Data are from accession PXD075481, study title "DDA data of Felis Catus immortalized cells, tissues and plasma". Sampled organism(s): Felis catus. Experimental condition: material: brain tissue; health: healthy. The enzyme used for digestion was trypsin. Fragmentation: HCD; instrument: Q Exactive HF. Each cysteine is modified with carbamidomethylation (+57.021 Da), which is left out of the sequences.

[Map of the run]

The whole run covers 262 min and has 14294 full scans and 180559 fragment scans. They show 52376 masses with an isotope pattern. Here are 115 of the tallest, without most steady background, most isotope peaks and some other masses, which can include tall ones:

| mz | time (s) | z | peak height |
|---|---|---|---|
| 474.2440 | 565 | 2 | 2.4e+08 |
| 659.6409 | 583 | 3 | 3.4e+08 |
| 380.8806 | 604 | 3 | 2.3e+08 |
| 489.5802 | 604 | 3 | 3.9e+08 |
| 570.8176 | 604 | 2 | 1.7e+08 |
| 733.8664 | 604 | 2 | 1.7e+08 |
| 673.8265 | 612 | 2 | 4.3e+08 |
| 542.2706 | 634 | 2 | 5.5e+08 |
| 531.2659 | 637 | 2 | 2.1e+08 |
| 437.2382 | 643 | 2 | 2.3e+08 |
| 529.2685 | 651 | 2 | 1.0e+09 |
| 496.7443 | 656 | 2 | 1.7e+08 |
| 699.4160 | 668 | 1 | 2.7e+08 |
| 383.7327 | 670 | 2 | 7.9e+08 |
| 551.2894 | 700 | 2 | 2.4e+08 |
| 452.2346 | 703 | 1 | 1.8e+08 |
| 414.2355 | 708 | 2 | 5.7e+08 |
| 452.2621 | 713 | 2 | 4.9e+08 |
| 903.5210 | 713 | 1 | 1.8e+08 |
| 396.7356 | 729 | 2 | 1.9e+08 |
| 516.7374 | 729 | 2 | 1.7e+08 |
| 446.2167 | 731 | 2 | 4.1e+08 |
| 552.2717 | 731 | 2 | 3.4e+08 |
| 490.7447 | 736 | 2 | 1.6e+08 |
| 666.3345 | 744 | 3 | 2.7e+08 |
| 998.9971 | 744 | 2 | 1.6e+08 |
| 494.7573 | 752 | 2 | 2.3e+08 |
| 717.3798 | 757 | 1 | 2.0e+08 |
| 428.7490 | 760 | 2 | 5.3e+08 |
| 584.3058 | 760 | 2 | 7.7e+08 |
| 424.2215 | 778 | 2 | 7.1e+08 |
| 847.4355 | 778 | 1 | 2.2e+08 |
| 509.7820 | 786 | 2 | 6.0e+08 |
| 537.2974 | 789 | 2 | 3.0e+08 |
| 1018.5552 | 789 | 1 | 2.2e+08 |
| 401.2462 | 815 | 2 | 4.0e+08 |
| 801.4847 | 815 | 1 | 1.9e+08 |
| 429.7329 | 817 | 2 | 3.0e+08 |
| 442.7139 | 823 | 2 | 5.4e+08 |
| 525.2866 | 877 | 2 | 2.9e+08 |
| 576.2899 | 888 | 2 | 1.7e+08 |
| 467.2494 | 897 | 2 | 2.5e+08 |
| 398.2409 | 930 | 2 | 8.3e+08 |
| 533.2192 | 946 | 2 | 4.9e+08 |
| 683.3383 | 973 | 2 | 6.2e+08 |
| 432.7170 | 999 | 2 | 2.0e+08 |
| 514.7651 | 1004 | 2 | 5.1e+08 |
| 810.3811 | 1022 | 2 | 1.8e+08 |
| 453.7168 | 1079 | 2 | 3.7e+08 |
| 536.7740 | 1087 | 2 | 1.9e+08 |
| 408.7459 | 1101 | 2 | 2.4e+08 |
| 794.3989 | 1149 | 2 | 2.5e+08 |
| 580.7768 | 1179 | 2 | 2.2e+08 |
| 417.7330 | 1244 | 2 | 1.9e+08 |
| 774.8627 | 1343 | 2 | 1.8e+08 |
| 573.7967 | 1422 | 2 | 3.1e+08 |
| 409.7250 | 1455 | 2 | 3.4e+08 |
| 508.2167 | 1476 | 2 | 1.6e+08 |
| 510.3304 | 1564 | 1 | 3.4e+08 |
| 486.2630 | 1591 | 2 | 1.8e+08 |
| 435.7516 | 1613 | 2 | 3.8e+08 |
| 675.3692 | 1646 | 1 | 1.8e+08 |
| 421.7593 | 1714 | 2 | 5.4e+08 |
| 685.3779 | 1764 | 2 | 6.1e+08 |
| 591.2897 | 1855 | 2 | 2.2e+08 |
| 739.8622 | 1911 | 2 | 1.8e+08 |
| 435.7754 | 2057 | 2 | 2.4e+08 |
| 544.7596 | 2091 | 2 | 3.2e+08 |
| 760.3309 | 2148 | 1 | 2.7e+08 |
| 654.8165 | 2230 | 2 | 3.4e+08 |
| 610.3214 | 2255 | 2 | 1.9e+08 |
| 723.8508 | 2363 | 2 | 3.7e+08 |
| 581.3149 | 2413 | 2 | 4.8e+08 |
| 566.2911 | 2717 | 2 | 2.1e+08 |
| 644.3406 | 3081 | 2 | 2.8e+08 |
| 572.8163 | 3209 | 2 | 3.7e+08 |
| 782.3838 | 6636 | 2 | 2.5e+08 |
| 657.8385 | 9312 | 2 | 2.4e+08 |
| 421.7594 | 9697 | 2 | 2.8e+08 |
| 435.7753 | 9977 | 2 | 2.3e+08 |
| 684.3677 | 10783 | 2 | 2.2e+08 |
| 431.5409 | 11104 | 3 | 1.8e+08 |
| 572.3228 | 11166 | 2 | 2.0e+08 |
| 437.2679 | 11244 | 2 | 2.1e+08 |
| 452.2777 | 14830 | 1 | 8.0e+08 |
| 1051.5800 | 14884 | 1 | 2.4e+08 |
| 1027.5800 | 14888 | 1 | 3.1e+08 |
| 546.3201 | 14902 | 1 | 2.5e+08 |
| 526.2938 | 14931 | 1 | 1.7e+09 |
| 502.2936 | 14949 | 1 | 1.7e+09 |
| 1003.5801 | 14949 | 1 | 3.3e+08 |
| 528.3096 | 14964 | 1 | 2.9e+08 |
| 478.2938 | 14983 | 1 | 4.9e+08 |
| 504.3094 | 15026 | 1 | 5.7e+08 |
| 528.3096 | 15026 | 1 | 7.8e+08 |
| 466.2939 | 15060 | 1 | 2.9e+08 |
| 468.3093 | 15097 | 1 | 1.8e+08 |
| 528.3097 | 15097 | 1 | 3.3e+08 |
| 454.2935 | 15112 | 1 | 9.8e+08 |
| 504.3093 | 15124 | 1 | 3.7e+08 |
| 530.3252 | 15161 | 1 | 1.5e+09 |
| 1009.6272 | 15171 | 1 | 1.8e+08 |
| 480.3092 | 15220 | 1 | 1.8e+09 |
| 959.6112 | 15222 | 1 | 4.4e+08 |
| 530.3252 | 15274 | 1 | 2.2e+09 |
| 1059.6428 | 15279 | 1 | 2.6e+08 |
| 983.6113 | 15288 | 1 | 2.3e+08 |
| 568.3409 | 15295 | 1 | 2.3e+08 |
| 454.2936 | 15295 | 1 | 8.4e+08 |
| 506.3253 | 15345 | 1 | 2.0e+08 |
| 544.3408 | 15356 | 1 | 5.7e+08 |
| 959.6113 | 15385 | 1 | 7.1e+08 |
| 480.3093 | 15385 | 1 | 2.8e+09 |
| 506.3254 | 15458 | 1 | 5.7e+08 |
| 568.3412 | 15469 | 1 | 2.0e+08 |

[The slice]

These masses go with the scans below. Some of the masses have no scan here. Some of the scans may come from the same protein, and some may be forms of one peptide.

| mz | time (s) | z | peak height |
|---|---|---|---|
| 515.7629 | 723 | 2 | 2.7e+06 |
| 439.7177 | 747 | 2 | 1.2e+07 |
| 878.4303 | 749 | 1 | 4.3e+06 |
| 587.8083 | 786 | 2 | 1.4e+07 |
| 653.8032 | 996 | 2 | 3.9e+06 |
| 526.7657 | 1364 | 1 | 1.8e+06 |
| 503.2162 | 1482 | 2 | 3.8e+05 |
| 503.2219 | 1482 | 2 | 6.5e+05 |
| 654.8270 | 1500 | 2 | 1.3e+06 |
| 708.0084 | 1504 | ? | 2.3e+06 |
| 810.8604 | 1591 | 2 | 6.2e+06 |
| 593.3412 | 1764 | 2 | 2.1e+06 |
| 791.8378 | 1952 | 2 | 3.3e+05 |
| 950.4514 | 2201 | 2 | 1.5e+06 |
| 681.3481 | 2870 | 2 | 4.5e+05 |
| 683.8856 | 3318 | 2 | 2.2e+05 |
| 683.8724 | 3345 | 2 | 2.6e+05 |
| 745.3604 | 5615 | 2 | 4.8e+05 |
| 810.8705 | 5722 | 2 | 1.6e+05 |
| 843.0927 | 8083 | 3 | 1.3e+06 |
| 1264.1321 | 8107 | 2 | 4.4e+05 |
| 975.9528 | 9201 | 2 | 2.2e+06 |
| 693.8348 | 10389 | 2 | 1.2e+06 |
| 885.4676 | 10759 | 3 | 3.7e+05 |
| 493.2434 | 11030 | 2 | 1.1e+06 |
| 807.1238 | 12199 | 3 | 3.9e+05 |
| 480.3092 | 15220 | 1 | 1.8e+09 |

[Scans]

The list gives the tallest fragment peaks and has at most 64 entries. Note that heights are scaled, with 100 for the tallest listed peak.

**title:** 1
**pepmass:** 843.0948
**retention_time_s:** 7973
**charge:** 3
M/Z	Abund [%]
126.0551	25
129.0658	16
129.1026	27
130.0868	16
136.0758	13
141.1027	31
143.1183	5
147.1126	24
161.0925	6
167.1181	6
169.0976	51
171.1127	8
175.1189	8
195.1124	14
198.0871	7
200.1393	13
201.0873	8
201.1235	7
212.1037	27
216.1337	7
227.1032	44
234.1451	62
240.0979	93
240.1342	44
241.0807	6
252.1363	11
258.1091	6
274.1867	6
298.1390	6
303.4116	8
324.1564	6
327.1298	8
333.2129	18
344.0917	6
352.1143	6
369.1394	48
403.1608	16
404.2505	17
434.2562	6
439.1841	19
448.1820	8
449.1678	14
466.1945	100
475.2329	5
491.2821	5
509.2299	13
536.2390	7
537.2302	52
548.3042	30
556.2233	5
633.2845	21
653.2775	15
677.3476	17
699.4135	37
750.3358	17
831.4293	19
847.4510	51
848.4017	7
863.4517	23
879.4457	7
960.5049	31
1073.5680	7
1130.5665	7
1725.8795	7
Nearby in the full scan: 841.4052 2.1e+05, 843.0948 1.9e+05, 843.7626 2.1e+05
Top hit: [Gln->pyro-Glu]-QQEPAAPPPPEDVDLLGLEGSAVSK
Posterior probability: 99%
Protein: DnaJ heat shock protein family (Hsp40) member C6 (DNAJC6, A0ABI7YNP8)
Assigned peaks:
- y1-H2O+, 129.10
- y1-NH3+, 130.09
- internal PA-CO, 141.10
- internal LG-CO, 143.12
- y1+, 147.11
- internal PP-CO, 167.12
- internal PA, 169.10
- internal LG, 171.11
- internal PP, 195.11
- a2+, 212.10
- y2-H2O+, 216.13
- internal EP, 227.10
- y2+, 234.15
- b2+, 240.10
- internal PAA, 240.13
- internal QE, 258.11
- internal EPA, 298.14
- internal PPE, 324.16
- y3+, 333.21
- b3-NH3+, 352.11
- b3+, 369.14
- y4+, 404.25
- internal PPED, 439.18
- b4-H2O+, 448.18
- b4-NH3+, 449.17
- b4+, 466.19
- y5+, 491.28
- internal PPPED, 536.24
- b5+, 537.23
- y6+, 548.30
- internal PEDVD, 556.22
- internal PPPPED, 633.28
- internal PPEDVD, 653.28
- y7+, 677.35
- y9+, 847.45
- y17++, 863.45
- y19++, 960.50
- y17+, 1725.88

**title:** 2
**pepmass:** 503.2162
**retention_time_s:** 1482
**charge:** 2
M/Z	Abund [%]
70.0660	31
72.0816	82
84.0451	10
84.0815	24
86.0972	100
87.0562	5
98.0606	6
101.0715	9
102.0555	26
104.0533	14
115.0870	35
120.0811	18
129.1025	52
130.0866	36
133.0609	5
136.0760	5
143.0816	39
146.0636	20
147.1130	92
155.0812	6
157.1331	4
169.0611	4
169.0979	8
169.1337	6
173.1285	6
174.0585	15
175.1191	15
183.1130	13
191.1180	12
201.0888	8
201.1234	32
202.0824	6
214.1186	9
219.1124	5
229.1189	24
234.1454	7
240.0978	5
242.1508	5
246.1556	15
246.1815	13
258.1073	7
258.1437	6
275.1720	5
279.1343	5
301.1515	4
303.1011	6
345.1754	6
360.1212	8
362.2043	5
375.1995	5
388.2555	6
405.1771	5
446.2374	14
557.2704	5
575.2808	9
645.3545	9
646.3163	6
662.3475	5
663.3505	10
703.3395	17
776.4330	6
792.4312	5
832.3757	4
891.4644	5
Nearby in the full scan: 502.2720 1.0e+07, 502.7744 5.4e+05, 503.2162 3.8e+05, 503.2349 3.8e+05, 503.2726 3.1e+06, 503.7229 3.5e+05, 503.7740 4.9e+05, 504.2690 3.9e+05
Top hit: [Acetyl]-MEGAEAEAR
Posterior probability: 99%
Protein: Family with sequence similarity 98 member C (IFRD2, A0ABI8AGZ7)
Assigned peaks:
- imm E-H2O, 84.05
- imm E, 102.06
- imm M, 104.05
- a1+, 146.06
- b1+, 174.06
- y1+, 175.12
- y2+, 246.16
- y5-H2O++, 279.13
- b2+, 303.10
- b3+, 360.12
- y3+, 375.20
- y4+, 446.24
- y5-H2O+, 557.27
- y5+, 575.28
- y6+, 646.32
- y7+, 703.34
- y8+, 832.38

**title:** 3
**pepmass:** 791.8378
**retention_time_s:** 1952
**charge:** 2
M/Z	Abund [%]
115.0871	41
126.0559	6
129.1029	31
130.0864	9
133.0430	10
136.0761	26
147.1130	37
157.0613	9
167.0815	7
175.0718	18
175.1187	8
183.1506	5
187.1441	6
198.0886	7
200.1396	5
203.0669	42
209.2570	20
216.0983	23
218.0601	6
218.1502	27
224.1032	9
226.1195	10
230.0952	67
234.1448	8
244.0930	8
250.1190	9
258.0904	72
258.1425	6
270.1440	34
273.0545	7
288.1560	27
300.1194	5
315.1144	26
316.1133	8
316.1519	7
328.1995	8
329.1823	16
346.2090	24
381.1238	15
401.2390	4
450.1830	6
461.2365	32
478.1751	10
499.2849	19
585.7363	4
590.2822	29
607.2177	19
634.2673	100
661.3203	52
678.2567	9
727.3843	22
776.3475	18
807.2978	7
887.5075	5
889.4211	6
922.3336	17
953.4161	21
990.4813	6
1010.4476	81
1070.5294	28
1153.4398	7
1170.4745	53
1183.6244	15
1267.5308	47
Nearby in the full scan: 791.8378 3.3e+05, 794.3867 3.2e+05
Top hit: SDLPCGYEAEDQAK
Posterior probability: 99%
Protein: Kinesin motor domain-containing protein (KIF5A, A0ABI7Z1V1)
Assigned peaks:
- y1-H2O+, 129.10
- y1-NH3+, 130.09
- imm C(cam), 133.04
- imm Y, 136.08
- y1+, 147.11
- a2+, 175.07
- y2-H2O+, 200.14
- b2+, 203.07
- internal DQ-CO, 216.10
- internal CG, 218.06
- y2+, 218.15
- internal PC-CO, 230.10
- internal DQ, 244.09
- internal PC, 258.09
- a3+, 288.16
- internal PCG, 315.11
- internal AED, 316.11
- b3+, 316.15
- y3-H2O+, 328.20
- y3-NH3+, 329.18
- y3+, 346.21
- internal CGY, 381.12
- y4+, 461.24
- internal PCGY, 478.18
- y10++, 585.74
- y5+, 590.28
- internal PCGYE, 607.22
- y11++, 634.27
- y6+, 661.32
- internal PCGYEA, 678.26
- y8+, 953.42
- y9+, 1010.45
- y10-NH3+, 1153.44
- y10+, 1170.47
- y11+, 1267.53

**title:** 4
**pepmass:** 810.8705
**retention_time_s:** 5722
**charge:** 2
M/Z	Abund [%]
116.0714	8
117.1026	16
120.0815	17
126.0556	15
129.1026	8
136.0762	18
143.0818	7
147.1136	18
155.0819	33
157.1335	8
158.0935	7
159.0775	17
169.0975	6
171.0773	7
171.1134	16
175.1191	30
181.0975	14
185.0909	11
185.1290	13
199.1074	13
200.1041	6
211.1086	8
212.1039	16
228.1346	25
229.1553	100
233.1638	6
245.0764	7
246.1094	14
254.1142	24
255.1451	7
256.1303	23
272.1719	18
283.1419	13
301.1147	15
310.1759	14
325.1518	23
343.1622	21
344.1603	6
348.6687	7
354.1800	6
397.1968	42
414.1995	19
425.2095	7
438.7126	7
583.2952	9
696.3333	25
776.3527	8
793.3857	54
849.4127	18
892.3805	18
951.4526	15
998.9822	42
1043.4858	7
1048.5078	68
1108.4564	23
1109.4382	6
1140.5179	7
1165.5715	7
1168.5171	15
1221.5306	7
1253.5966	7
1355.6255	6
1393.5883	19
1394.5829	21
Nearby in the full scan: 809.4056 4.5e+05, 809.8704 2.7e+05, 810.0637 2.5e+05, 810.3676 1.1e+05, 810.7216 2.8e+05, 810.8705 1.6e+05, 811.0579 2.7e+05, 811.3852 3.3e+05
Top hit: VQGDLSESNCGAMPR
Posterior probability: 90%
Protein: Contactin associated protein 1 (CNTNAP1, A0ABI7X5W1)
Assigned peaks:
- y1-NH3+, 158.09
- y1+, 175.12
- b2-NH3+, 211.11
- b2+, 228.13
- y2-NH3+, 255.15
- y2+, 272.17
- y8+, 892.38
- y10+, 1108.46
- y11+, 1221.53
- y13+, 1393.59
- y13+ 13C, 1394.58

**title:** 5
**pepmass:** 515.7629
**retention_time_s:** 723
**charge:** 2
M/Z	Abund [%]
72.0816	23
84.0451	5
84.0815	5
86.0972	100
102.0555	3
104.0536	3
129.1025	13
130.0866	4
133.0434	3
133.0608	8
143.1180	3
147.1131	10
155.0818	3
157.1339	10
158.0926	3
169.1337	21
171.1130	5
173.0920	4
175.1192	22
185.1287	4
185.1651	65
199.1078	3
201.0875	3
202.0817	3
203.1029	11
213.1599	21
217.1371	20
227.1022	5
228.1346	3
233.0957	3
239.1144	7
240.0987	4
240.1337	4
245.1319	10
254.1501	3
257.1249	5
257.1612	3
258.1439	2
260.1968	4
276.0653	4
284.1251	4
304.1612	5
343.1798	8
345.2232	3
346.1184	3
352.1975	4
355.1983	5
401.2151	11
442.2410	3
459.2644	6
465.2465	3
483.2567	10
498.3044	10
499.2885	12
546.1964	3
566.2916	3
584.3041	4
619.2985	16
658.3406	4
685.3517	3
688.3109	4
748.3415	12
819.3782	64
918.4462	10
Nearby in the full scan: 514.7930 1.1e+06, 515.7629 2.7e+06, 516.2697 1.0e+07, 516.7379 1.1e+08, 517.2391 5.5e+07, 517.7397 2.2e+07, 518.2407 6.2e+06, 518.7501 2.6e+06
Top hit: LMTPEKQPS
Posterior probability: 60%
Protein: fatty acid amide hydrolase (FAAH, A0ABI8A8D0), if the peptide is right
Assigned peaks:
- imm E-H2O, 84.05
- imm K-NH3, 84.08
- imm L/I, 86.10
- imm E, 102.06
- imm M, 104.05
- y2+, 203.10
- a2+, 217.14
- b2+, 245.13
- y6++, 343.18
- internal PEK, 355.20
- internal PEKQ, 483.26
- y6+, 685.35

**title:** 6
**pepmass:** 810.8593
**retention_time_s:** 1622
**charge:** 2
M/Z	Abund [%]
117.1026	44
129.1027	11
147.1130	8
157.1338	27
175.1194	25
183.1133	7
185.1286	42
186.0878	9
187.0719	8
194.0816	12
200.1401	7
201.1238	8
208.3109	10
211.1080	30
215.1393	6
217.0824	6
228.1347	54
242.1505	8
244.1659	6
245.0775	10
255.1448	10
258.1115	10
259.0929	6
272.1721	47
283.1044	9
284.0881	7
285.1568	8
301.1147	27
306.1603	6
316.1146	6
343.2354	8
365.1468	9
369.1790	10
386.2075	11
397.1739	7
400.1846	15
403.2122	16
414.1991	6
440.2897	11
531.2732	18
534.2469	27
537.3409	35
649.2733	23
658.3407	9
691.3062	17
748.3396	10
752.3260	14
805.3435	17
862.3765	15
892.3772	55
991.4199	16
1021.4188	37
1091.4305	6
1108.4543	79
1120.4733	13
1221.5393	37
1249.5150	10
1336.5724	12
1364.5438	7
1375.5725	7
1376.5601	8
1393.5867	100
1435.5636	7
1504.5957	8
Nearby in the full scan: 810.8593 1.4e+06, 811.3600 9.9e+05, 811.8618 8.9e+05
Same precursor as scan 4, but 68 min earlier. Shared peaks include scan 4's b2+, y1+, y2+, y8+, y10+, y11+ and y13+.
Top hit: VQGDLSESNCGAMPR
Posterior probability: 99%
Protein: Contactin associated protein 1 (CNTNAP1, A0ABI7X5W1)
Assigned peaks:
- y1+, 175.12
- internal LS-H2O, 183.11
- internal QG, 186.09
- a2+, 200.14
- internal LS, 201.12
- b2-NH3+, 211.11
- internal SE, 217.08
- b2+, 228.13
- y2-NH3+, 255.14
- y2+, 272.17
- b3+, 285.16
- internal QGD, 301.11
- b4+, 400.18
- y3+, 403.21
- internal QGDL, 414.20
- y5+, 531.27
- y6+, 691.31
- y14-H2O++, 752.33
- y7+, 805.34
- y8+, 892.38
- y9+, 1021.42
- y10-NH3+, 1091.43
- y10+, 1108.45
- y11+, 1221.54
- y12+, 1336.57
- y13-H2O+, 1375.57
- y13-NH3+, 1376.56
- y13+, 1393.59
Probably mixed in: LAADEEENVDNNMR, 2+, precursor 810.35. Ions: b2+ 185.13, y2+ 306.16, y4+ 534.25, y5+ 649.27, y6+ 748.34, y9+ 1120.47, y10+ 1249.52, y11+ 1364.54

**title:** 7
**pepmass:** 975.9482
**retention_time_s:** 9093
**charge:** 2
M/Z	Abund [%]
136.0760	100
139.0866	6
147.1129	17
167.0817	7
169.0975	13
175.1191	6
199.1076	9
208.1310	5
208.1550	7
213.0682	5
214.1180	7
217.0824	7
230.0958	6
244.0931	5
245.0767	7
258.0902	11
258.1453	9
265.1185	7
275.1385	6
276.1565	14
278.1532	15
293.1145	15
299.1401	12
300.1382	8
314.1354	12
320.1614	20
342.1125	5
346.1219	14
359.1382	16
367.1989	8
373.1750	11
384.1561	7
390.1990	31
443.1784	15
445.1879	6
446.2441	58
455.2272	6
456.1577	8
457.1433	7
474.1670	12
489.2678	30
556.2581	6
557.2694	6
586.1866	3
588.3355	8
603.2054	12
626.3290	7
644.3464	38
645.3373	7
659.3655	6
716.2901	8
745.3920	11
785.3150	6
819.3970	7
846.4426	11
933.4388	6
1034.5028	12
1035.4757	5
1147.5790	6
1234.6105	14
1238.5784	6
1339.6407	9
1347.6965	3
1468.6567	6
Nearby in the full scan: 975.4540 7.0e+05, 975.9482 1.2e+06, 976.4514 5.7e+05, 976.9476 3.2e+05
Top hit: VGYYETDNYTTPTPAMK
Posterior probability: 99%
Protein: fatty acid amide hydrolase (FAAH, A0ABI8A8D0)
Assigned peaks:
- imm Y, 136.08
- b2-H2O+, 139.09
- y1+, 147.11
- y2+, 278.15
- internal PAM, 300.14
- b3+, 320.16
- internal PTPA, 367.20
- internal GYY, 384.16
- y4+, 446.24
- y6-H2O+, 626.33
- y6+, 644.35
- y7+, 745.39
- y8+, 846.44
- y11+, 1238.58
- y13+, 1468.66

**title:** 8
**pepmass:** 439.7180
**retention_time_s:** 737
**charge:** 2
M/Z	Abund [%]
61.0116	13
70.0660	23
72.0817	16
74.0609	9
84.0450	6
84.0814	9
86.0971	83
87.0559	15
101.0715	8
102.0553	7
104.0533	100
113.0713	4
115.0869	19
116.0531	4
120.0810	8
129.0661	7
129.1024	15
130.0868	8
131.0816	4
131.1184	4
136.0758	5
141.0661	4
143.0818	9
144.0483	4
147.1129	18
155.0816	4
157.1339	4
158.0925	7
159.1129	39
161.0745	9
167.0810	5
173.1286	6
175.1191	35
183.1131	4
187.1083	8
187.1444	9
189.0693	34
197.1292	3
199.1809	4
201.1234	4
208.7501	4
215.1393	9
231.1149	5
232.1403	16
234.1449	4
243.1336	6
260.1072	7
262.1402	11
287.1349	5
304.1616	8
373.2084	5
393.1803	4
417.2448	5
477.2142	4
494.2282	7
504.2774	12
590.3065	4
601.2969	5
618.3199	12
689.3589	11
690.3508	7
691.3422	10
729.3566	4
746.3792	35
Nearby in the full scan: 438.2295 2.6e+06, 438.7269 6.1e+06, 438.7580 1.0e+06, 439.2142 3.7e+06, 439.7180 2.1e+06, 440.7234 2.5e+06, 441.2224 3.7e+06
Top hit: MGANSLER isolated at M+1
Posterior probability: 90%
Not ruled out: AALETMDK [5%]
Different peptides fit this precursor.
Protein: RRM domain-containing protein (HNRNPM, A0ABI7ZIK1)
Assigned peaks, assuming the first:
- imm E-H2O, 84.05
- imm L/I, 86.10
- imm N, 87.06
- internal GA-CO, 101.07
- imm E, 102.06
- imm M, 104.05
- internal GA, 129.07
- y1-NH3+, 158.09
- a2+, 161.07
- internal SL-CO, 173.13
- y1+, 175.12
- internal SL-H2O, 183.11
- b2+, 189.07
- internal SL, 201.12
- internal LE-CO, 215.14
- internal LE, 243.13
- b3+, 260.11
- y2-NH3+, 287.13
- y2+, 304.16
- y3+, 417.24
- y4+, 504.28
- y5-NH3+, 601.30
- y5+, 618.32
- y6+, 689.36
- y7-NH3+, 729.36
- y7+, 746.38

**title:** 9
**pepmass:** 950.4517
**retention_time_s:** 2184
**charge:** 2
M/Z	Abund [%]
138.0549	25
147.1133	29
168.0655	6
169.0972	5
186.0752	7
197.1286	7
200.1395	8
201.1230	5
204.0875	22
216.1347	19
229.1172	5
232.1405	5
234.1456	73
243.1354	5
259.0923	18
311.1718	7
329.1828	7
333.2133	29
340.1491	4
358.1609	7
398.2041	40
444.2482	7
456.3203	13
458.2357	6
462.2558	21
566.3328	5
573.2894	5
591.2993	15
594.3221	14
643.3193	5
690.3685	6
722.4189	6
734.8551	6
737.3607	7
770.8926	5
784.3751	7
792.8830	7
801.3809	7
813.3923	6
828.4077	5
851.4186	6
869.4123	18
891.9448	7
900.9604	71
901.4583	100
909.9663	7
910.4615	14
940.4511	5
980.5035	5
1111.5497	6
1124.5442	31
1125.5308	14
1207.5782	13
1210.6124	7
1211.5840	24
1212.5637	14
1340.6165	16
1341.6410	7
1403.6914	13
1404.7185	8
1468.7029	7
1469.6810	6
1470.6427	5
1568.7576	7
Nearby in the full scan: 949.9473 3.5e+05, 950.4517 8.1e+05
Top hit: ITSGSLESPSAPEANPEGR isolated at M+1
Posterior probability: 90%
Protein: GTPase activating Rap/RanGAP domain like 3 (GARNL3, A0ABI7ZG04)
Assigned peaks:
- b2-H2O+, 197.13
- y2+, 232.14
- y4+, 458.24
- y6+, 643.32
- y8+, 869.41
- y9+, 940.45
- y11+, 1124.54
- y12+, 1211.58
- y13+, 1340.62

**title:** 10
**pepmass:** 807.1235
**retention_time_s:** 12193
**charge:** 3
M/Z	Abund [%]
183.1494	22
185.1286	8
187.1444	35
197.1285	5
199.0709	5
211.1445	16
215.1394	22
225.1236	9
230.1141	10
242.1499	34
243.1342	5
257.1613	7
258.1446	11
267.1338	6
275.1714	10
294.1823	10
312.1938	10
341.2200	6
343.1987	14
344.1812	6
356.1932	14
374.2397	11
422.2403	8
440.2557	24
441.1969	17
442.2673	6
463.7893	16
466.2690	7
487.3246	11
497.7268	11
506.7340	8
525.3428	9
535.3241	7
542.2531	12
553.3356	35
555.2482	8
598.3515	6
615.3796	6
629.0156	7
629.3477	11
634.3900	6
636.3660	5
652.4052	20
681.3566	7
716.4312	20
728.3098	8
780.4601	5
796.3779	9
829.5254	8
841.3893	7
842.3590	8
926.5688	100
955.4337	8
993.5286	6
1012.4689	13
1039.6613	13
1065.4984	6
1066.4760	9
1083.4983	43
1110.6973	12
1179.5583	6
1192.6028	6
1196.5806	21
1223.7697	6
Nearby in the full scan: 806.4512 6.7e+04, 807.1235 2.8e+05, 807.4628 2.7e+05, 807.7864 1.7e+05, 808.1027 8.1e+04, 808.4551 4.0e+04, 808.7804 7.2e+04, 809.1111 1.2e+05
Top hit: LQNPDLDSEALLALPLTQLVQK
Posterior probability: 99%
Protein: fatty acid amide hydrolase (FAAH, A0ABI8A8D0)
Assigned peaks:
- internal LP-CO, 183.15
- internal AL, 185.13
- internal LT-CO, 187.14
- internal LT-H2O, 197.13
- internal LP, 211.14
- internal LT, 215.14
- b2-NH3+, 225.12
- internal TQ, 230.11
- b2+, 242.15
- y2-H2O+, 257.16
- y2-NH3+, 258.14
- y2+, 275.17
- internal PLT-H2O, 294.18
- internal PLT, 312.19
- internal QLV, 341.22
- internal LTQ, 343.20
- b3+, 356.19
- y3+, 374.24
- internal PDLD, 441.20
- internal TQLV, 442.27
- y8++, 463.79
- y4+, 487.32
- internal PLTQL, 553.34
- y5-NH3+, 598.35
- y5+, 615.38
- internal PLTQLV, 652.41
- b6+, 681.36
- y6+, 716.43
- b7+, 796.38
- y8+, 926.57
- b9+, 1012.47
- y9+, 1039.66
- b10-NH3+, 1066.48
- b10+, 1083.50
- y10+, 1110.70
- b11-NH3+, 1179.56
- b11+, 1196.58
- y11+, 1223.77

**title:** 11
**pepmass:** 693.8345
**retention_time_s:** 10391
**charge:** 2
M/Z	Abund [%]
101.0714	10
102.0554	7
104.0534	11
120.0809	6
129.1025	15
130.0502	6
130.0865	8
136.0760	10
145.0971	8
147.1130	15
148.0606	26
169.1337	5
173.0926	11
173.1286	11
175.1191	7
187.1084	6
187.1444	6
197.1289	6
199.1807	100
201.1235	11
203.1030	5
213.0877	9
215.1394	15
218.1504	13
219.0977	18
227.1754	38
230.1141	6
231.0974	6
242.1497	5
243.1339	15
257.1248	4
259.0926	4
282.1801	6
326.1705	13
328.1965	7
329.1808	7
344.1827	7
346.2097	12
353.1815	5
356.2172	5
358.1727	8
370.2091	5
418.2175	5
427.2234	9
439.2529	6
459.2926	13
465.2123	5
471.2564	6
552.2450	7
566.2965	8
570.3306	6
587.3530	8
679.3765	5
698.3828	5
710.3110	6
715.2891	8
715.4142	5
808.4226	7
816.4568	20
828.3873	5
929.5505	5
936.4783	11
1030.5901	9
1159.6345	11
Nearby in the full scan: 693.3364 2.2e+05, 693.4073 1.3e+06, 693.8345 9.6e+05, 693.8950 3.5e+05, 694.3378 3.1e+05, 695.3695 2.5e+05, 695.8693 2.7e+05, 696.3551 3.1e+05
Top hit: LLSDHIEQMTAE
Posterior probability: 99%
Protein: SBF1/SBF2 domain-containing protein (KIAA0513, A0ABI7WIA7)
Assigned peaks:
- imm Q, 101.07
- imm E, 102.06
- imm M, 104.05
- y1-H2O+, 130.05
- y1+, 148.06
- a2+, 199.18
- y2+, 219.10
- b2+, 227.18
- b5+, 566.30
- b6+, 679.38
- b7+, 808.42
- b8+, 936.48

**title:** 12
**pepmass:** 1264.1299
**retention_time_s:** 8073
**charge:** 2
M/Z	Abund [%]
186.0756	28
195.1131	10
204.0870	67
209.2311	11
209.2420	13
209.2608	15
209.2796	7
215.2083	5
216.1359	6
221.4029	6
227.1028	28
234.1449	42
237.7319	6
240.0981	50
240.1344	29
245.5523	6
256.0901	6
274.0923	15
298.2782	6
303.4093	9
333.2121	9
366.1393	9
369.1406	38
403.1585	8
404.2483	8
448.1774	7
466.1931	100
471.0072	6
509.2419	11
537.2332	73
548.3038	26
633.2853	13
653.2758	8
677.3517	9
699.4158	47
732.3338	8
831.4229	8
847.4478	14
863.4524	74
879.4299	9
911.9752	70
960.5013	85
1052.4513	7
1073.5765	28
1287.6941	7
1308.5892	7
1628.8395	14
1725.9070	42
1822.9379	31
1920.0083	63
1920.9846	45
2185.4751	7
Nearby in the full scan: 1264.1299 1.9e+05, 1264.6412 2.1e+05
Same neutral mass as scan 1, at another charge, but 2 min later. The peaks in common include that scan's y3+, y4+, y6+, y7+, y9+, y17+, y17++ and y19++.
Top hit: [Gln->pyro-Glu]-QQEPAAPPPPEDVDLLGLEGSAVSK
Posterior probability: 99%
Protein: DnaJ heat shock protein family (Hsp40) member C6 (DNAJC6, A0ABI7YNP8)
Assigned peaks:
- internal PP, 195.11
- y2-H2O+, 216.14
- internal EP, 227.10
- y2+, 234.14
- b2+, 240.10
- internal PAA, 240.13
- y3+, 333.21
- b3+, 369.14
- y4+, 404.25
- b4-H2O+, 448.18
- b4+, 466.19
- b5+, 537.23
- y6+, 548.30
- internal PPPPED, 633.29
- internal PPEDVD, 653.28
- y7+, 677.35
- y9+, 847.45
- y17++, 863.45
- y18++, 911.98
- y19++, 960.50
- y13+, 1287.69
- y16+, 1628.84
- y17+, 1725.91
- y18+, 1822.94
- y19+, 1920.01

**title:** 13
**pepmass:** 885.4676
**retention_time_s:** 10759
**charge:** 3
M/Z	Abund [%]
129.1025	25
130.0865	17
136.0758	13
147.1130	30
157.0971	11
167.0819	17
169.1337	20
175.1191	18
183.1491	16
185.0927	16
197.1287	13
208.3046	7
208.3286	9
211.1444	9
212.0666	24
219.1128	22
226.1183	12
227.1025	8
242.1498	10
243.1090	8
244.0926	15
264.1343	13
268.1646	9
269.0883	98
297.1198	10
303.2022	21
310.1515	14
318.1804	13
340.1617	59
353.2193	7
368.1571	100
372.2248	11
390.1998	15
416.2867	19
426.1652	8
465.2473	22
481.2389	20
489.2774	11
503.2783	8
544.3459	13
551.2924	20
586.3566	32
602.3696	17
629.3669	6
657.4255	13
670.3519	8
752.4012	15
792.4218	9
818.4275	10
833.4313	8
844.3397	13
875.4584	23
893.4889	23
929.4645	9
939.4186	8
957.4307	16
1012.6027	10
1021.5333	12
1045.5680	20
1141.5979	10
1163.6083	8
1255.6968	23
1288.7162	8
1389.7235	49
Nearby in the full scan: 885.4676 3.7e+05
Top hit: SPGGSSGGEGALIAGGGSPLGLGTDIGGSIR
Posterior probability: 90%
Protein: fatty acid amide hydrolase (FAAH, A0ABI8A8D0)
Assigned peaks:
- a2+, 157.10
- b2-H2O+, 167.08
- y1+, 175.12
- b2+, 185.09
- internal GAL, 242.15
- internal AGGG, 243.11
- internal GGE, 244.09
- internal PLG, 268.16
- b5-H2O+, 368.16
- y5+, 489.28
- y6+, 602.37
- y8+, 818.43
- b11+, 844.34
- y9+, 875.46
- b12-H2O+, 939.42
- b12+, 957.43
- y11+, 1045.57
- y13+, 1255.70

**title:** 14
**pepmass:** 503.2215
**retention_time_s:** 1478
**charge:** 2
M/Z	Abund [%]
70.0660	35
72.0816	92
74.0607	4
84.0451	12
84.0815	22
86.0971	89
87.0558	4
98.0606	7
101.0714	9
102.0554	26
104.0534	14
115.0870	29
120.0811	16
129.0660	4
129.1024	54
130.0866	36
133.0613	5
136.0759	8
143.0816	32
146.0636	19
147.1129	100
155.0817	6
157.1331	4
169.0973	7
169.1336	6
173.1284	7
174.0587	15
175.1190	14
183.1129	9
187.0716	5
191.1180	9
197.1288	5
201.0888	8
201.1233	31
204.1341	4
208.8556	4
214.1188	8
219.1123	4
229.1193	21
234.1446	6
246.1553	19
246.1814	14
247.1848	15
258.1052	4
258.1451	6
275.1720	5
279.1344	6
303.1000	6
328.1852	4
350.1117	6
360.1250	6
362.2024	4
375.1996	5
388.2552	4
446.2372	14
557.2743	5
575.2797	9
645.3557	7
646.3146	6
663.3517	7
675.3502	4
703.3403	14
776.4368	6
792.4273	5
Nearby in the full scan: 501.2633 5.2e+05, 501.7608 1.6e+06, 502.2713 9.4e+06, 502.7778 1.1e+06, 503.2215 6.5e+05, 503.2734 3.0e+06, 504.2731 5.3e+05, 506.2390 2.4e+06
The same precursor as scan 2 and at about the same time. The peaks in common include that scan's b3+, y1+, y2+, y3+, y4+, y5+, y6+ and y7+.
Top hit: [Acetyl]-MEGAEAEAR
Posterior probability: 99%
Protein: Family with sequence similarity 98 member C (IFRD2, A0ABI8AGZ7)
Assigned peaks:
- imm E-H2O, 84.05
- imm E, 102.06
- imm M, 104.05
- a1+, 146.06
- b1+, 174.06
- y1+, 175.12
- y2+, 246.16
- y5-H2O++, 279.13
- b2+, 303.10
- b3+, 360.13
- y3+, 375.20
- y4+, 446.24
- y5-H2O+, 557.27
- y5+, 575.28
- y6+, 646.31
- y7+, 703.34

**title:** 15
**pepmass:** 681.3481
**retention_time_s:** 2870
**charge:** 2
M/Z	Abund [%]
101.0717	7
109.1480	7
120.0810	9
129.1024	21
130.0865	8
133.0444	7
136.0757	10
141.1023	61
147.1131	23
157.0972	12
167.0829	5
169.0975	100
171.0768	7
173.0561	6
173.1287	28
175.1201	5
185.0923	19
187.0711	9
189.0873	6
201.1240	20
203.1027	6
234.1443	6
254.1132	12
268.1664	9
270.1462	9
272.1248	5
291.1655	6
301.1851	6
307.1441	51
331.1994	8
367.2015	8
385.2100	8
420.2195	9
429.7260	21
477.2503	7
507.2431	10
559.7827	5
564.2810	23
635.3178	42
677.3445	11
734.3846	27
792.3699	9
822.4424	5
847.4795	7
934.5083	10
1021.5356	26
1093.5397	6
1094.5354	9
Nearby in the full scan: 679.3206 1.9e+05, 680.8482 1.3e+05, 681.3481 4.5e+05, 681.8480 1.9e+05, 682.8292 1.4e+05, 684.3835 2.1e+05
Top hit: GDAPSSLVASGICK
Posterior probability: 99%
Protein: GTPase activating Rap/RanGAP domain like 3 (GARNL3, A0ABI7ZG04)
Assigned peaks:
- y1-H2O+, 129.10
- y1-NH3+, 130.09
- imm C(cam), 133.04
- y1+, 147.11
- b2+, 173.06
- internal PSS-H2O, 254.11
- internal PSS, 272.12
- y2+, 307.14
- internal PSSL, 385.21
- y4+, 477.25
- y5+, 564.28
- y6+, 635.32
- y7+, 734.38
- y8+, 847.48
- y9+, 934.51
- y10+, 1021.54

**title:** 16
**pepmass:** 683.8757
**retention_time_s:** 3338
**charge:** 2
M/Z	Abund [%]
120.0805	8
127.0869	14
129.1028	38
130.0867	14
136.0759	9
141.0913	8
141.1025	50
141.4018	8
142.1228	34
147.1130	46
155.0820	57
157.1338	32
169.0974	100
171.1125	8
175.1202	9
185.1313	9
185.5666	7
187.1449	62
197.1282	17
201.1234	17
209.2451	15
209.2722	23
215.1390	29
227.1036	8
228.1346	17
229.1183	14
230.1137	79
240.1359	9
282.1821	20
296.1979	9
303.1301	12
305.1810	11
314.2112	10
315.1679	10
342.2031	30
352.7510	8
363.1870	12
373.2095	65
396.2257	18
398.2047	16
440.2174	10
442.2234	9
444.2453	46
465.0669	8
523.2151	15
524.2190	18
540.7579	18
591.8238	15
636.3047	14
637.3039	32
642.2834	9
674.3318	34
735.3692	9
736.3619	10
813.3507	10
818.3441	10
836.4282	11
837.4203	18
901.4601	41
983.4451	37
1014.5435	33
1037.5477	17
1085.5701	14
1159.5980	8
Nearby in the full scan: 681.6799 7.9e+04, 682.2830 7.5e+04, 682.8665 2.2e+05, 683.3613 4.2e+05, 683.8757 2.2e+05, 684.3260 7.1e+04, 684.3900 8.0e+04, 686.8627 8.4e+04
Top hit: IAPALNITEAPEK
Posterior probability: 99%
Protein: Sorting nexin 19 (SNX19, A0ABI7XQS7)
Assigned peaks:
- y1-H2O+, 129.10
- y1-NH3+, 130.09
- y1+, 147.11
- a2+, 157.13
- b2+, 185.13
- internal APA, 240.14
- b3+, 282.18
- y3+, 373.21
- internal PALN, 396.23
- y8-H2O++, 442.22
- y4+, 444.25
- y11++, 591.82
- y6+, 674.33
- y8+, 901.46
- y9+, 1014.54
- y10+, 1085.57
Probably mixed in: ITNSLTVLCSEK, 2+, precursor 682.86. Ions: b2+ 215.14, y3+ 363.19, y4+ 523.22, y5+ 636.30, y6+ 735.37

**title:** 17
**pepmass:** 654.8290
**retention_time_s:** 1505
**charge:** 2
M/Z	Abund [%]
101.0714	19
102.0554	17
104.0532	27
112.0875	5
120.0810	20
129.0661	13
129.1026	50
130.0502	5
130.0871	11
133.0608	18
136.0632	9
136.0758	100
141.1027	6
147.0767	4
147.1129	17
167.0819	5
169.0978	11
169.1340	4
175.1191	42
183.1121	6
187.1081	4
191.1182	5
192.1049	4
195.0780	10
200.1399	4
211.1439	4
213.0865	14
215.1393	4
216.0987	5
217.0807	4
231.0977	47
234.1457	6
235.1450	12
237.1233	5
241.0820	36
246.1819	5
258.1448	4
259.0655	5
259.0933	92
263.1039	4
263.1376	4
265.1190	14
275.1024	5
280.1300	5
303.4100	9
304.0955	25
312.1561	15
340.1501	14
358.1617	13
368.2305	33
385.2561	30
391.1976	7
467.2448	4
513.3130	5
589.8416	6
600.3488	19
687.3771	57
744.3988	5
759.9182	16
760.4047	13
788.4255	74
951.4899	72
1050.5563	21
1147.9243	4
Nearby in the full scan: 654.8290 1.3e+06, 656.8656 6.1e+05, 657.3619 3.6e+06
Top hit: EEVYTSSQPLR
Posterior probability: 99%
Protein: fatty acid amide hydrolase (FAAH, A0ABI8A8D0)
Assigned peaks:
- imm Q, 101.07
- a1+, 102.06
- imm R-NH3, 112.09
- imm Y, 136.08
- y1+, 175.12
- internal PL, 211.14
- internal SQ, 216.10
- a2+, 231.10
- internal VY-CO, 235.15
- internal YT-CO, 237.12
- b2-H2O+, 241.08
- b2+, 259.09
- internal VY, 263.14
- internal YT, 265.12
- b3-H2O+, 340.15
- b3+, 358.16
- y3-NH3+, 368.23
- y3+, 385.26
- y8-H2O++, 467.24
- y4+, 513.31
- y5+, 600.35
- y6+, 687.38
- y7+, 788.43
- y8+, 951.49
- y9+, 1050.56

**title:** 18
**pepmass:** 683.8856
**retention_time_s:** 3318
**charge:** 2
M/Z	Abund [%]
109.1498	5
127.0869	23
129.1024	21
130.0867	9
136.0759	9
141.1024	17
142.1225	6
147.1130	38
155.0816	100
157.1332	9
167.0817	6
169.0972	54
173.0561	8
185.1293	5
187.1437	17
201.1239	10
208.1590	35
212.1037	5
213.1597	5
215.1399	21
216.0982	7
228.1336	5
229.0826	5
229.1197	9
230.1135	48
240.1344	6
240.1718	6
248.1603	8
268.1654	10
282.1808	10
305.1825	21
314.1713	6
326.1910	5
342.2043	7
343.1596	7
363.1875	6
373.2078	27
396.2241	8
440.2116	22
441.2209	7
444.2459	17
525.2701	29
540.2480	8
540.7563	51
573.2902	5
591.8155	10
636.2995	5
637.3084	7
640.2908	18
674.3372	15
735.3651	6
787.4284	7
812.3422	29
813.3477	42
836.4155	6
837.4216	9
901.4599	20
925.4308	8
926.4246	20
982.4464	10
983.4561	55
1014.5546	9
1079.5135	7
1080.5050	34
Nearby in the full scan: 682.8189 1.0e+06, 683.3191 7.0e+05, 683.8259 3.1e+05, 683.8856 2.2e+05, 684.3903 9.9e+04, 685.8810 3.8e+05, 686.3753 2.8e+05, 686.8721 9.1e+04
Same precursor as scan 16 and at about the same time. Recurring here: that scan's b3+, y1+, y3+, y4+, y6+, y8+, y9+ and y11++.
Top hit: IAPALNITEAPEK
Posterior probability: 99%
Protein: Sorting nexin 19 (SNX19, A0ABI7XQS7)
Assigned peaks:
- y1-H2O+, 129.10
- y1-NH3+, 130.09
- y1+, 147.11
- a2+, 157.13
- b2+, 185.13
- b3+, 282.18
- y3+, 373.21
- y4+, 444.25
- y5+, 573.29
- y11++, 591.82
- y6+, 674.34
- y7+, 787.43
- y8+, 901.46
- y9+, 1014.55
Probably mixed in: GDIPGLGDDGYGTK, 2+, precursor 682.81. Ions: b2+ 173.06, y2+ 248.16, y3+ 305.18, b5+ 440.21, y5+ 525.27, y6+ 640.29, y8+ 812.34, y9+ 925.43, y10+ 982.45

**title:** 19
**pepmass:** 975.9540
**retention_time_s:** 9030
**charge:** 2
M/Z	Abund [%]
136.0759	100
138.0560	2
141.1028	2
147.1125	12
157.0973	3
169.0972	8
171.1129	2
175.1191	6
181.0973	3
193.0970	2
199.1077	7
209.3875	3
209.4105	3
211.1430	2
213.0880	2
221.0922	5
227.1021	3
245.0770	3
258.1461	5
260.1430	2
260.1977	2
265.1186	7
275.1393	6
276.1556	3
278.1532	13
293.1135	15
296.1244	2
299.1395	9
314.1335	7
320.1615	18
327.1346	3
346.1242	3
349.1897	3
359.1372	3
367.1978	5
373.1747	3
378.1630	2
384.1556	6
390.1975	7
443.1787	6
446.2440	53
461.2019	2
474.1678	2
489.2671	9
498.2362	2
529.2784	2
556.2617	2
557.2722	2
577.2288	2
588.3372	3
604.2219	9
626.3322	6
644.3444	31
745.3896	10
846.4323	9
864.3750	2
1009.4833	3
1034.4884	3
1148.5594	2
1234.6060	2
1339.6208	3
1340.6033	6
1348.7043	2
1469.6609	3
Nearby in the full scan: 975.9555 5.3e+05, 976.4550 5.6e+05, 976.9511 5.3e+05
The same precursor as scan 7. Shared peaks include scan 7's b3+, y1+, y2+, y4+, y6+, y7+ and y8+.
Top hit: VGYYETDNYTTPTPAMK
Posterior probability: 99%
Protein: fatty acid amide hydrolase (FAAH, A0ABI8A8D0)
Assigned peaks:
- imm Y, 136.08
- internal PA-CO, 141.10
- y1+, 147.11
- b2+, 157.10
- internal PA, 169.10
- internal TP-CO, 171.11
- internal TP-H2O, 181.10
- internal GY-CO, 193.10
- internal TP, 199.11
- internal GY, 221.09
- y2-H2O+, 260.14
- internal YT, 265.12
- y2+, 278.15
- internal YE, 293.11
- internal YY-CO, 299.14
- b3+, 320.16
- internal YY, 327.13
- internal ETD, 346.12
- y3+, 349.19
- internal PTPA, 367.20
- internal GYY, 384.16
- y4+, 446.24
- internal PTPAM, 498.24
- y5-H2O+, 529.28
- y6-H2O+, 626.33
- y6+, 644.34
- y7+, 745.39
- y8+, 846.43
- y12+, 1339.62

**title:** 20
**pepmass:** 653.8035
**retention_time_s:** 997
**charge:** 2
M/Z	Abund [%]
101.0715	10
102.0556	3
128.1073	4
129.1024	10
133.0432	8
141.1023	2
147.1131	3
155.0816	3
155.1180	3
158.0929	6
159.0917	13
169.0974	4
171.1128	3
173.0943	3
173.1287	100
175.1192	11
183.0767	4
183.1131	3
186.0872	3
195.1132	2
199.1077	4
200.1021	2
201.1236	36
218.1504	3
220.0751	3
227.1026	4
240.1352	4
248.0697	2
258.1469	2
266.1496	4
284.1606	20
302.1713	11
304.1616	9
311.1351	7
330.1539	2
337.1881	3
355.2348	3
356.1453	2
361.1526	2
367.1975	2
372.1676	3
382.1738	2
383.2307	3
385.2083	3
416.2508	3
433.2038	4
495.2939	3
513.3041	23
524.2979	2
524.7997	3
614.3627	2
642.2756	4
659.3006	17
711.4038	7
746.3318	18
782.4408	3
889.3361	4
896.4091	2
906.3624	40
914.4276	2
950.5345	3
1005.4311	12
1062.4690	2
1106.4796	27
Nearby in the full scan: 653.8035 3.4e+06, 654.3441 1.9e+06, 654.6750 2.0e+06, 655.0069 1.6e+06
Top hit: TVTVCSPEEER
Posterior probability: 99%
Protein: SBF1/SBF2 domain-containing protein (KIAA0513, A0ABI7WIA7)
Assigned peaks:
- imm E, 102.06
- imm C(cam), 133.04
- y1-NH3+, 158.09
- a2+, 173.13
- y1+, 175.12
- b2-H2O+, 183.11
- internal PE-CO, 199.11
- b2+, 201.12
- internal CS-CO, 220.08
- internal PE, 227.10
- internal CS, 248.07
- b3-H2O+, 284.16
- b3+, 302.17
- y2+, 304.16
- y5++, 330.15
- internal PEE, 356.15
- internal TVC, 361.15
- b4-H2O+, 383.23
- y3+, 433.20
- y5-NH3+, 642.28
- y5+, 659.30
- y6+, 746.33
- y7-NH3+, 889.34
- y7+, 906.36
- y8+, 1005.43
- y9+, 1106.48
Probably mixed in: EAQAEKQEPPAAPTPPTAK, 3+, precursor 654.34. Ions: y1+ 147.11, y2+ 218.15, y4+ 416.25, y5+ 513.30, y7+ 711.40, y8+ 782.44, b8+ 914.43, y10+ 950.53

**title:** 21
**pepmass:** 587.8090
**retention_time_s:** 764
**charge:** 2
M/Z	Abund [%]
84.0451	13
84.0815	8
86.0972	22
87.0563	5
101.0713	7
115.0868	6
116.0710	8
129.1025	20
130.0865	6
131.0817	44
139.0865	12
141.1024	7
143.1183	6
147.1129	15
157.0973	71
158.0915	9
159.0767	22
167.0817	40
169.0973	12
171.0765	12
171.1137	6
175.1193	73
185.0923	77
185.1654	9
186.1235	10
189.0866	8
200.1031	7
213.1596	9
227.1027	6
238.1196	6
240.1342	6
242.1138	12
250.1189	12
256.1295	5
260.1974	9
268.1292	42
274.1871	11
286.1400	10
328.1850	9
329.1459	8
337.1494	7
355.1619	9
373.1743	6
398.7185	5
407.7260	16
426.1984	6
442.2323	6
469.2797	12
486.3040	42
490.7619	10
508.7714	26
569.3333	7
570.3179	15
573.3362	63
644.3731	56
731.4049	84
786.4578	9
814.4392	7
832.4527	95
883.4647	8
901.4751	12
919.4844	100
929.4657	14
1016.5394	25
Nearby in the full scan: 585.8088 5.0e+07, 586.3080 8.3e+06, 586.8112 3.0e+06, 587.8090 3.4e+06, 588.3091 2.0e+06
Top hit: SAPSTSASPTLR
Posterior probability: 99%
Protein: DnaJ heat shock protein family (Hsp40) member C6 (DNAJC6, A0ABI7YNP8)
Assigned peaks:
- imm L/I, 86.10
- a2+, 131.08
- internal AP-CO, 141.10
- internal PS-CO, 157.10
- y1-NH3+, 158.09
- b2+, 159.08
- internal PS-H2O, 167.08
- internal AP, 169.10
- internal ST-H2O, 171.08
- y1+, 175.12
- internal PS, 185.09
- internal ST, 189.09
- b3-H2O+, 238.12
- b3+, 256.13
- internal PST-H2O, 268.13
- internal PST, 286.14
- internal PSTS, 373.17
- y8-H2O++, 407.73
- b5-H2O+, 426.20
- y4-NH3+, 469.28
- y4+, 486.30
- y10++, 508.77
- y5+, 573.34
- y6+, 644.37
- y7+, 731.40
- y8-H2O+, 814.44
- y8+, 832.45
- y9-H2O+, 901.48
- y9+, 919.48
- y10+, 1016.54

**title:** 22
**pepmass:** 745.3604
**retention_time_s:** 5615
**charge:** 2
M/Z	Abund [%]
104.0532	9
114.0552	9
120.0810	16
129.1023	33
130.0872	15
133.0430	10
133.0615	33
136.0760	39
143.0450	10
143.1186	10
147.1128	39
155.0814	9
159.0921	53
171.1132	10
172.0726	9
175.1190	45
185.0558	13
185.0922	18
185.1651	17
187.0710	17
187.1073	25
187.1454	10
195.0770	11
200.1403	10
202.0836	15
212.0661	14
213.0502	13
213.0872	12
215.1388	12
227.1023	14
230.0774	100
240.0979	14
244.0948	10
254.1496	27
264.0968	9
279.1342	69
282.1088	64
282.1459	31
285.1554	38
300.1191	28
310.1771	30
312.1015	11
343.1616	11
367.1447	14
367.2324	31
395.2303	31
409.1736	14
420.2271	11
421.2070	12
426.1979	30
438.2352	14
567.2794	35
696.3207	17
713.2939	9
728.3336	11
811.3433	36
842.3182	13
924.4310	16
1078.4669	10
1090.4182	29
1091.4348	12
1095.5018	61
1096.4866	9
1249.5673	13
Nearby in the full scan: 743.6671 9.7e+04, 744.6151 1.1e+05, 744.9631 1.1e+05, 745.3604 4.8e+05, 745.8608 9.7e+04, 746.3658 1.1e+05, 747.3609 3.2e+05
Top hit: [Gln->pyro-Glu]-QAVIGNLDEEQYK
Posterior probability: 99%
Protein: SBF1/SBF2 domain-containing protein (KIAA0513, A0ABI7WIA7)
Assigned peaks:
- y1-H2O+, 129.10
- y1-NH3+, 130.09
- imm Y, 136.08
- y1+, 147.11
- a2+, 155.08
- a3+, 254.15
- b3+, 282.15
- internal IGN, 285.16
- y2+, 310.18
- internal NLD, 343.16
- a4+, 367.23
- b4+, 395.23
- y3-H2O+, 420.23
- y3-NH3+, 421.21
- y3+, 438.24
- y4+, 567.28
- y5+, 696.32
- y6+, 811.34
- y7+, 924.43
- y9-NH3+, 1078.47
- y9+, 1095.50

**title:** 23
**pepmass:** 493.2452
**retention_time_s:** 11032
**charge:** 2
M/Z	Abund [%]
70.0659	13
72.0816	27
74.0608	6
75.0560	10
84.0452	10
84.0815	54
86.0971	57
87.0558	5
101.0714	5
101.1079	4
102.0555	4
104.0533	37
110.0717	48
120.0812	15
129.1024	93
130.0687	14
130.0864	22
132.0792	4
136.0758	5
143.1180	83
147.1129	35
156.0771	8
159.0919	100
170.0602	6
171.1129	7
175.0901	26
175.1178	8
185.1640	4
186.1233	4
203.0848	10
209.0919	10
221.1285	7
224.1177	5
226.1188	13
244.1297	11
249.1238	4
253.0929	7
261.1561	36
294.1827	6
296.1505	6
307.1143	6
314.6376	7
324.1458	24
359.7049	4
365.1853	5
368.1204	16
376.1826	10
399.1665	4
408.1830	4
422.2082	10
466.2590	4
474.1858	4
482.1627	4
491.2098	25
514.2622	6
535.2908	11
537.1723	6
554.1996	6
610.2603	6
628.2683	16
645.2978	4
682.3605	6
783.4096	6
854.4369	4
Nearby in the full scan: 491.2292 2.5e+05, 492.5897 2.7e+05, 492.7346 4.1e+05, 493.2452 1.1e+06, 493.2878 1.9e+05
Top hit: MATFLGSMK
Posterior probability: 99%
Protein: fatty acid amide hydrolase (FAAH, A0ABI8A8D0)
Assigned peaks:
- imm T, 74.06
- imm K-NH3, 84.08
- imm L/I, 86.10
- imm K, 101.11
- imm M, 104.05
- imm F, 120.08
- y1-H2O+, 129.10
- y1-NH3+, 130.09
- y1+, 147.11
- a2+, 175.09
- b2+, 203.08
- y3+, 365.19
- y4+, 422.21
- y5+, 535.29
- y6+, 682.36
- y7+, 783.41
- y8+, 854.44

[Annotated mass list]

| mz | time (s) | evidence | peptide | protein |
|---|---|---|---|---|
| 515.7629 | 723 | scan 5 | LMTPEKQPS (uncertain) | FAAH, if the peptide is right |
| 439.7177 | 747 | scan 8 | MGANSLER isolated at M+1 | HNRNPM |
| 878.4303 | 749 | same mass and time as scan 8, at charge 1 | MGANSLER isolated at M+1 | HNRNPM |
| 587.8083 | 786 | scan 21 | SAPSTSASPTLR | DNAJC6 |
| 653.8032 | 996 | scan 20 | TVTVCSPEEER | SBF1/SBF2 domain-containing protein (A0ABI7WIA7) |
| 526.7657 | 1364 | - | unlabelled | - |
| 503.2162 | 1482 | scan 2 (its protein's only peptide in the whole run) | [Acetyl]-MEGAEAEAR | IFRD2 (rests on one peptide) |
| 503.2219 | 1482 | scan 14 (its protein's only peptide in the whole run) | [Acetyl]-MEGAEAEAR | IFRD2 (rests on one peptide) |
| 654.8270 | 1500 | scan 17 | EEVYTSSQPLR | FAAH |
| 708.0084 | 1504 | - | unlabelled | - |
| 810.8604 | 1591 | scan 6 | VQGDLSESNCGAMPR | CNTNAP1 |
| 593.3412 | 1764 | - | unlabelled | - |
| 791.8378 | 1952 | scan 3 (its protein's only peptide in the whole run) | SDLPCGYEAEDQAK | KIF5A (rests on one peptide) |
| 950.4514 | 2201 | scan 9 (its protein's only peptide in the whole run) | ITSGSLESPSAPEANPEGR isolated at M+1 | GARNL3 (rests on one peptide) |
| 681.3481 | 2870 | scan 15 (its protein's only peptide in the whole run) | GDAPSSLVASGICK | GARNL3 (rests on one peptide) |
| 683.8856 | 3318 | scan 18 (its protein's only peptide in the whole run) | IAPALNITEAPEK | SNX19 (rests on one peptide) |
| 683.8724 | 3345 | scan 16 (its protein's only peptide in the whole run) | IAPALNITEAPEK | SNX19 (rests on one peptide) |
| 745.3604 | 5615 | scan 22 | [Gln->pyro-Glu]-QAVIGNLDEEQYK | SBF1/SBF2 domain-containing protein (A0ABI7WIA7) |
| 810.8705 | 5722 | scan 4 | VQGDLSESNCGAMPR | CNTNAP1 |
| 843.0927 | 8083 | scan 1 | [Gln->pyro-Glu]-QQEPAAPPPPEDVDLLGLEGSAVSK | DNAJC6 |
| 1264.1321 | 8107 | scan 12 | [Gln->pyro-Glu]-QQEPAAPPPPEDVDLLGLEGSAVSK | DNAJC6 |
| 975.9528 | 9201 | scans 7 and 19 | VGYYETDNYTTPTPAMK | FAAH |
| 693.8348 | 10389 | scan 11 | LLSDHIEQMTAE | SBF1/SBF2 domain-containing protein (A0ABI7WIA7) |
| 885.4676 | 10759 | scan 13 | SPGGSSGGEGALIAGGGSPLGLGTDIGGSIR | FAAH |
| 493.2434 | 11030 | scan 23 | MATFLGSMK | FAAH |
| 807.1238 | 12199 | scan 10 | LQNPDLDSEALLALPLTQLVQK | FAAH |
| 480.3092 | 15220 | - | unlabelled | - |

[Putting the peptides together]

- Scans 1, 12 and 21: 2 peptides of DnaJ heat shock protein family (Hsp40) member C6 (DNAJC6, A0ABI7YNP8). These scans cover residues 604-628 and 682-693 of its 1032 residues.
- Scans 7, 10, 13, 17, 19 and 23: 5 peptides of fatty acid amide hydrolase (FAAH, A0ABI8A8D0). These scans cover residues 149-170, 298-328, 401-428 and 514-522 of its 664 residues. Scan 5 may belong here too.
- Scans 9 and 15: 2 peptides of GTPase activating Rap/RanGAP domain like 3 (GARNL3, A0ABI7ZG04). These scans cover residues 539-552 and 1035-1053 of its 1092 residues.
- Scans 11, 20 and 22: 3 peptides of SBF1/SBF2 domain-containing protein (KIAA0513, A0ABI7WIA7). These scans cover residues 274-284 and 387-411 of its 411 residues.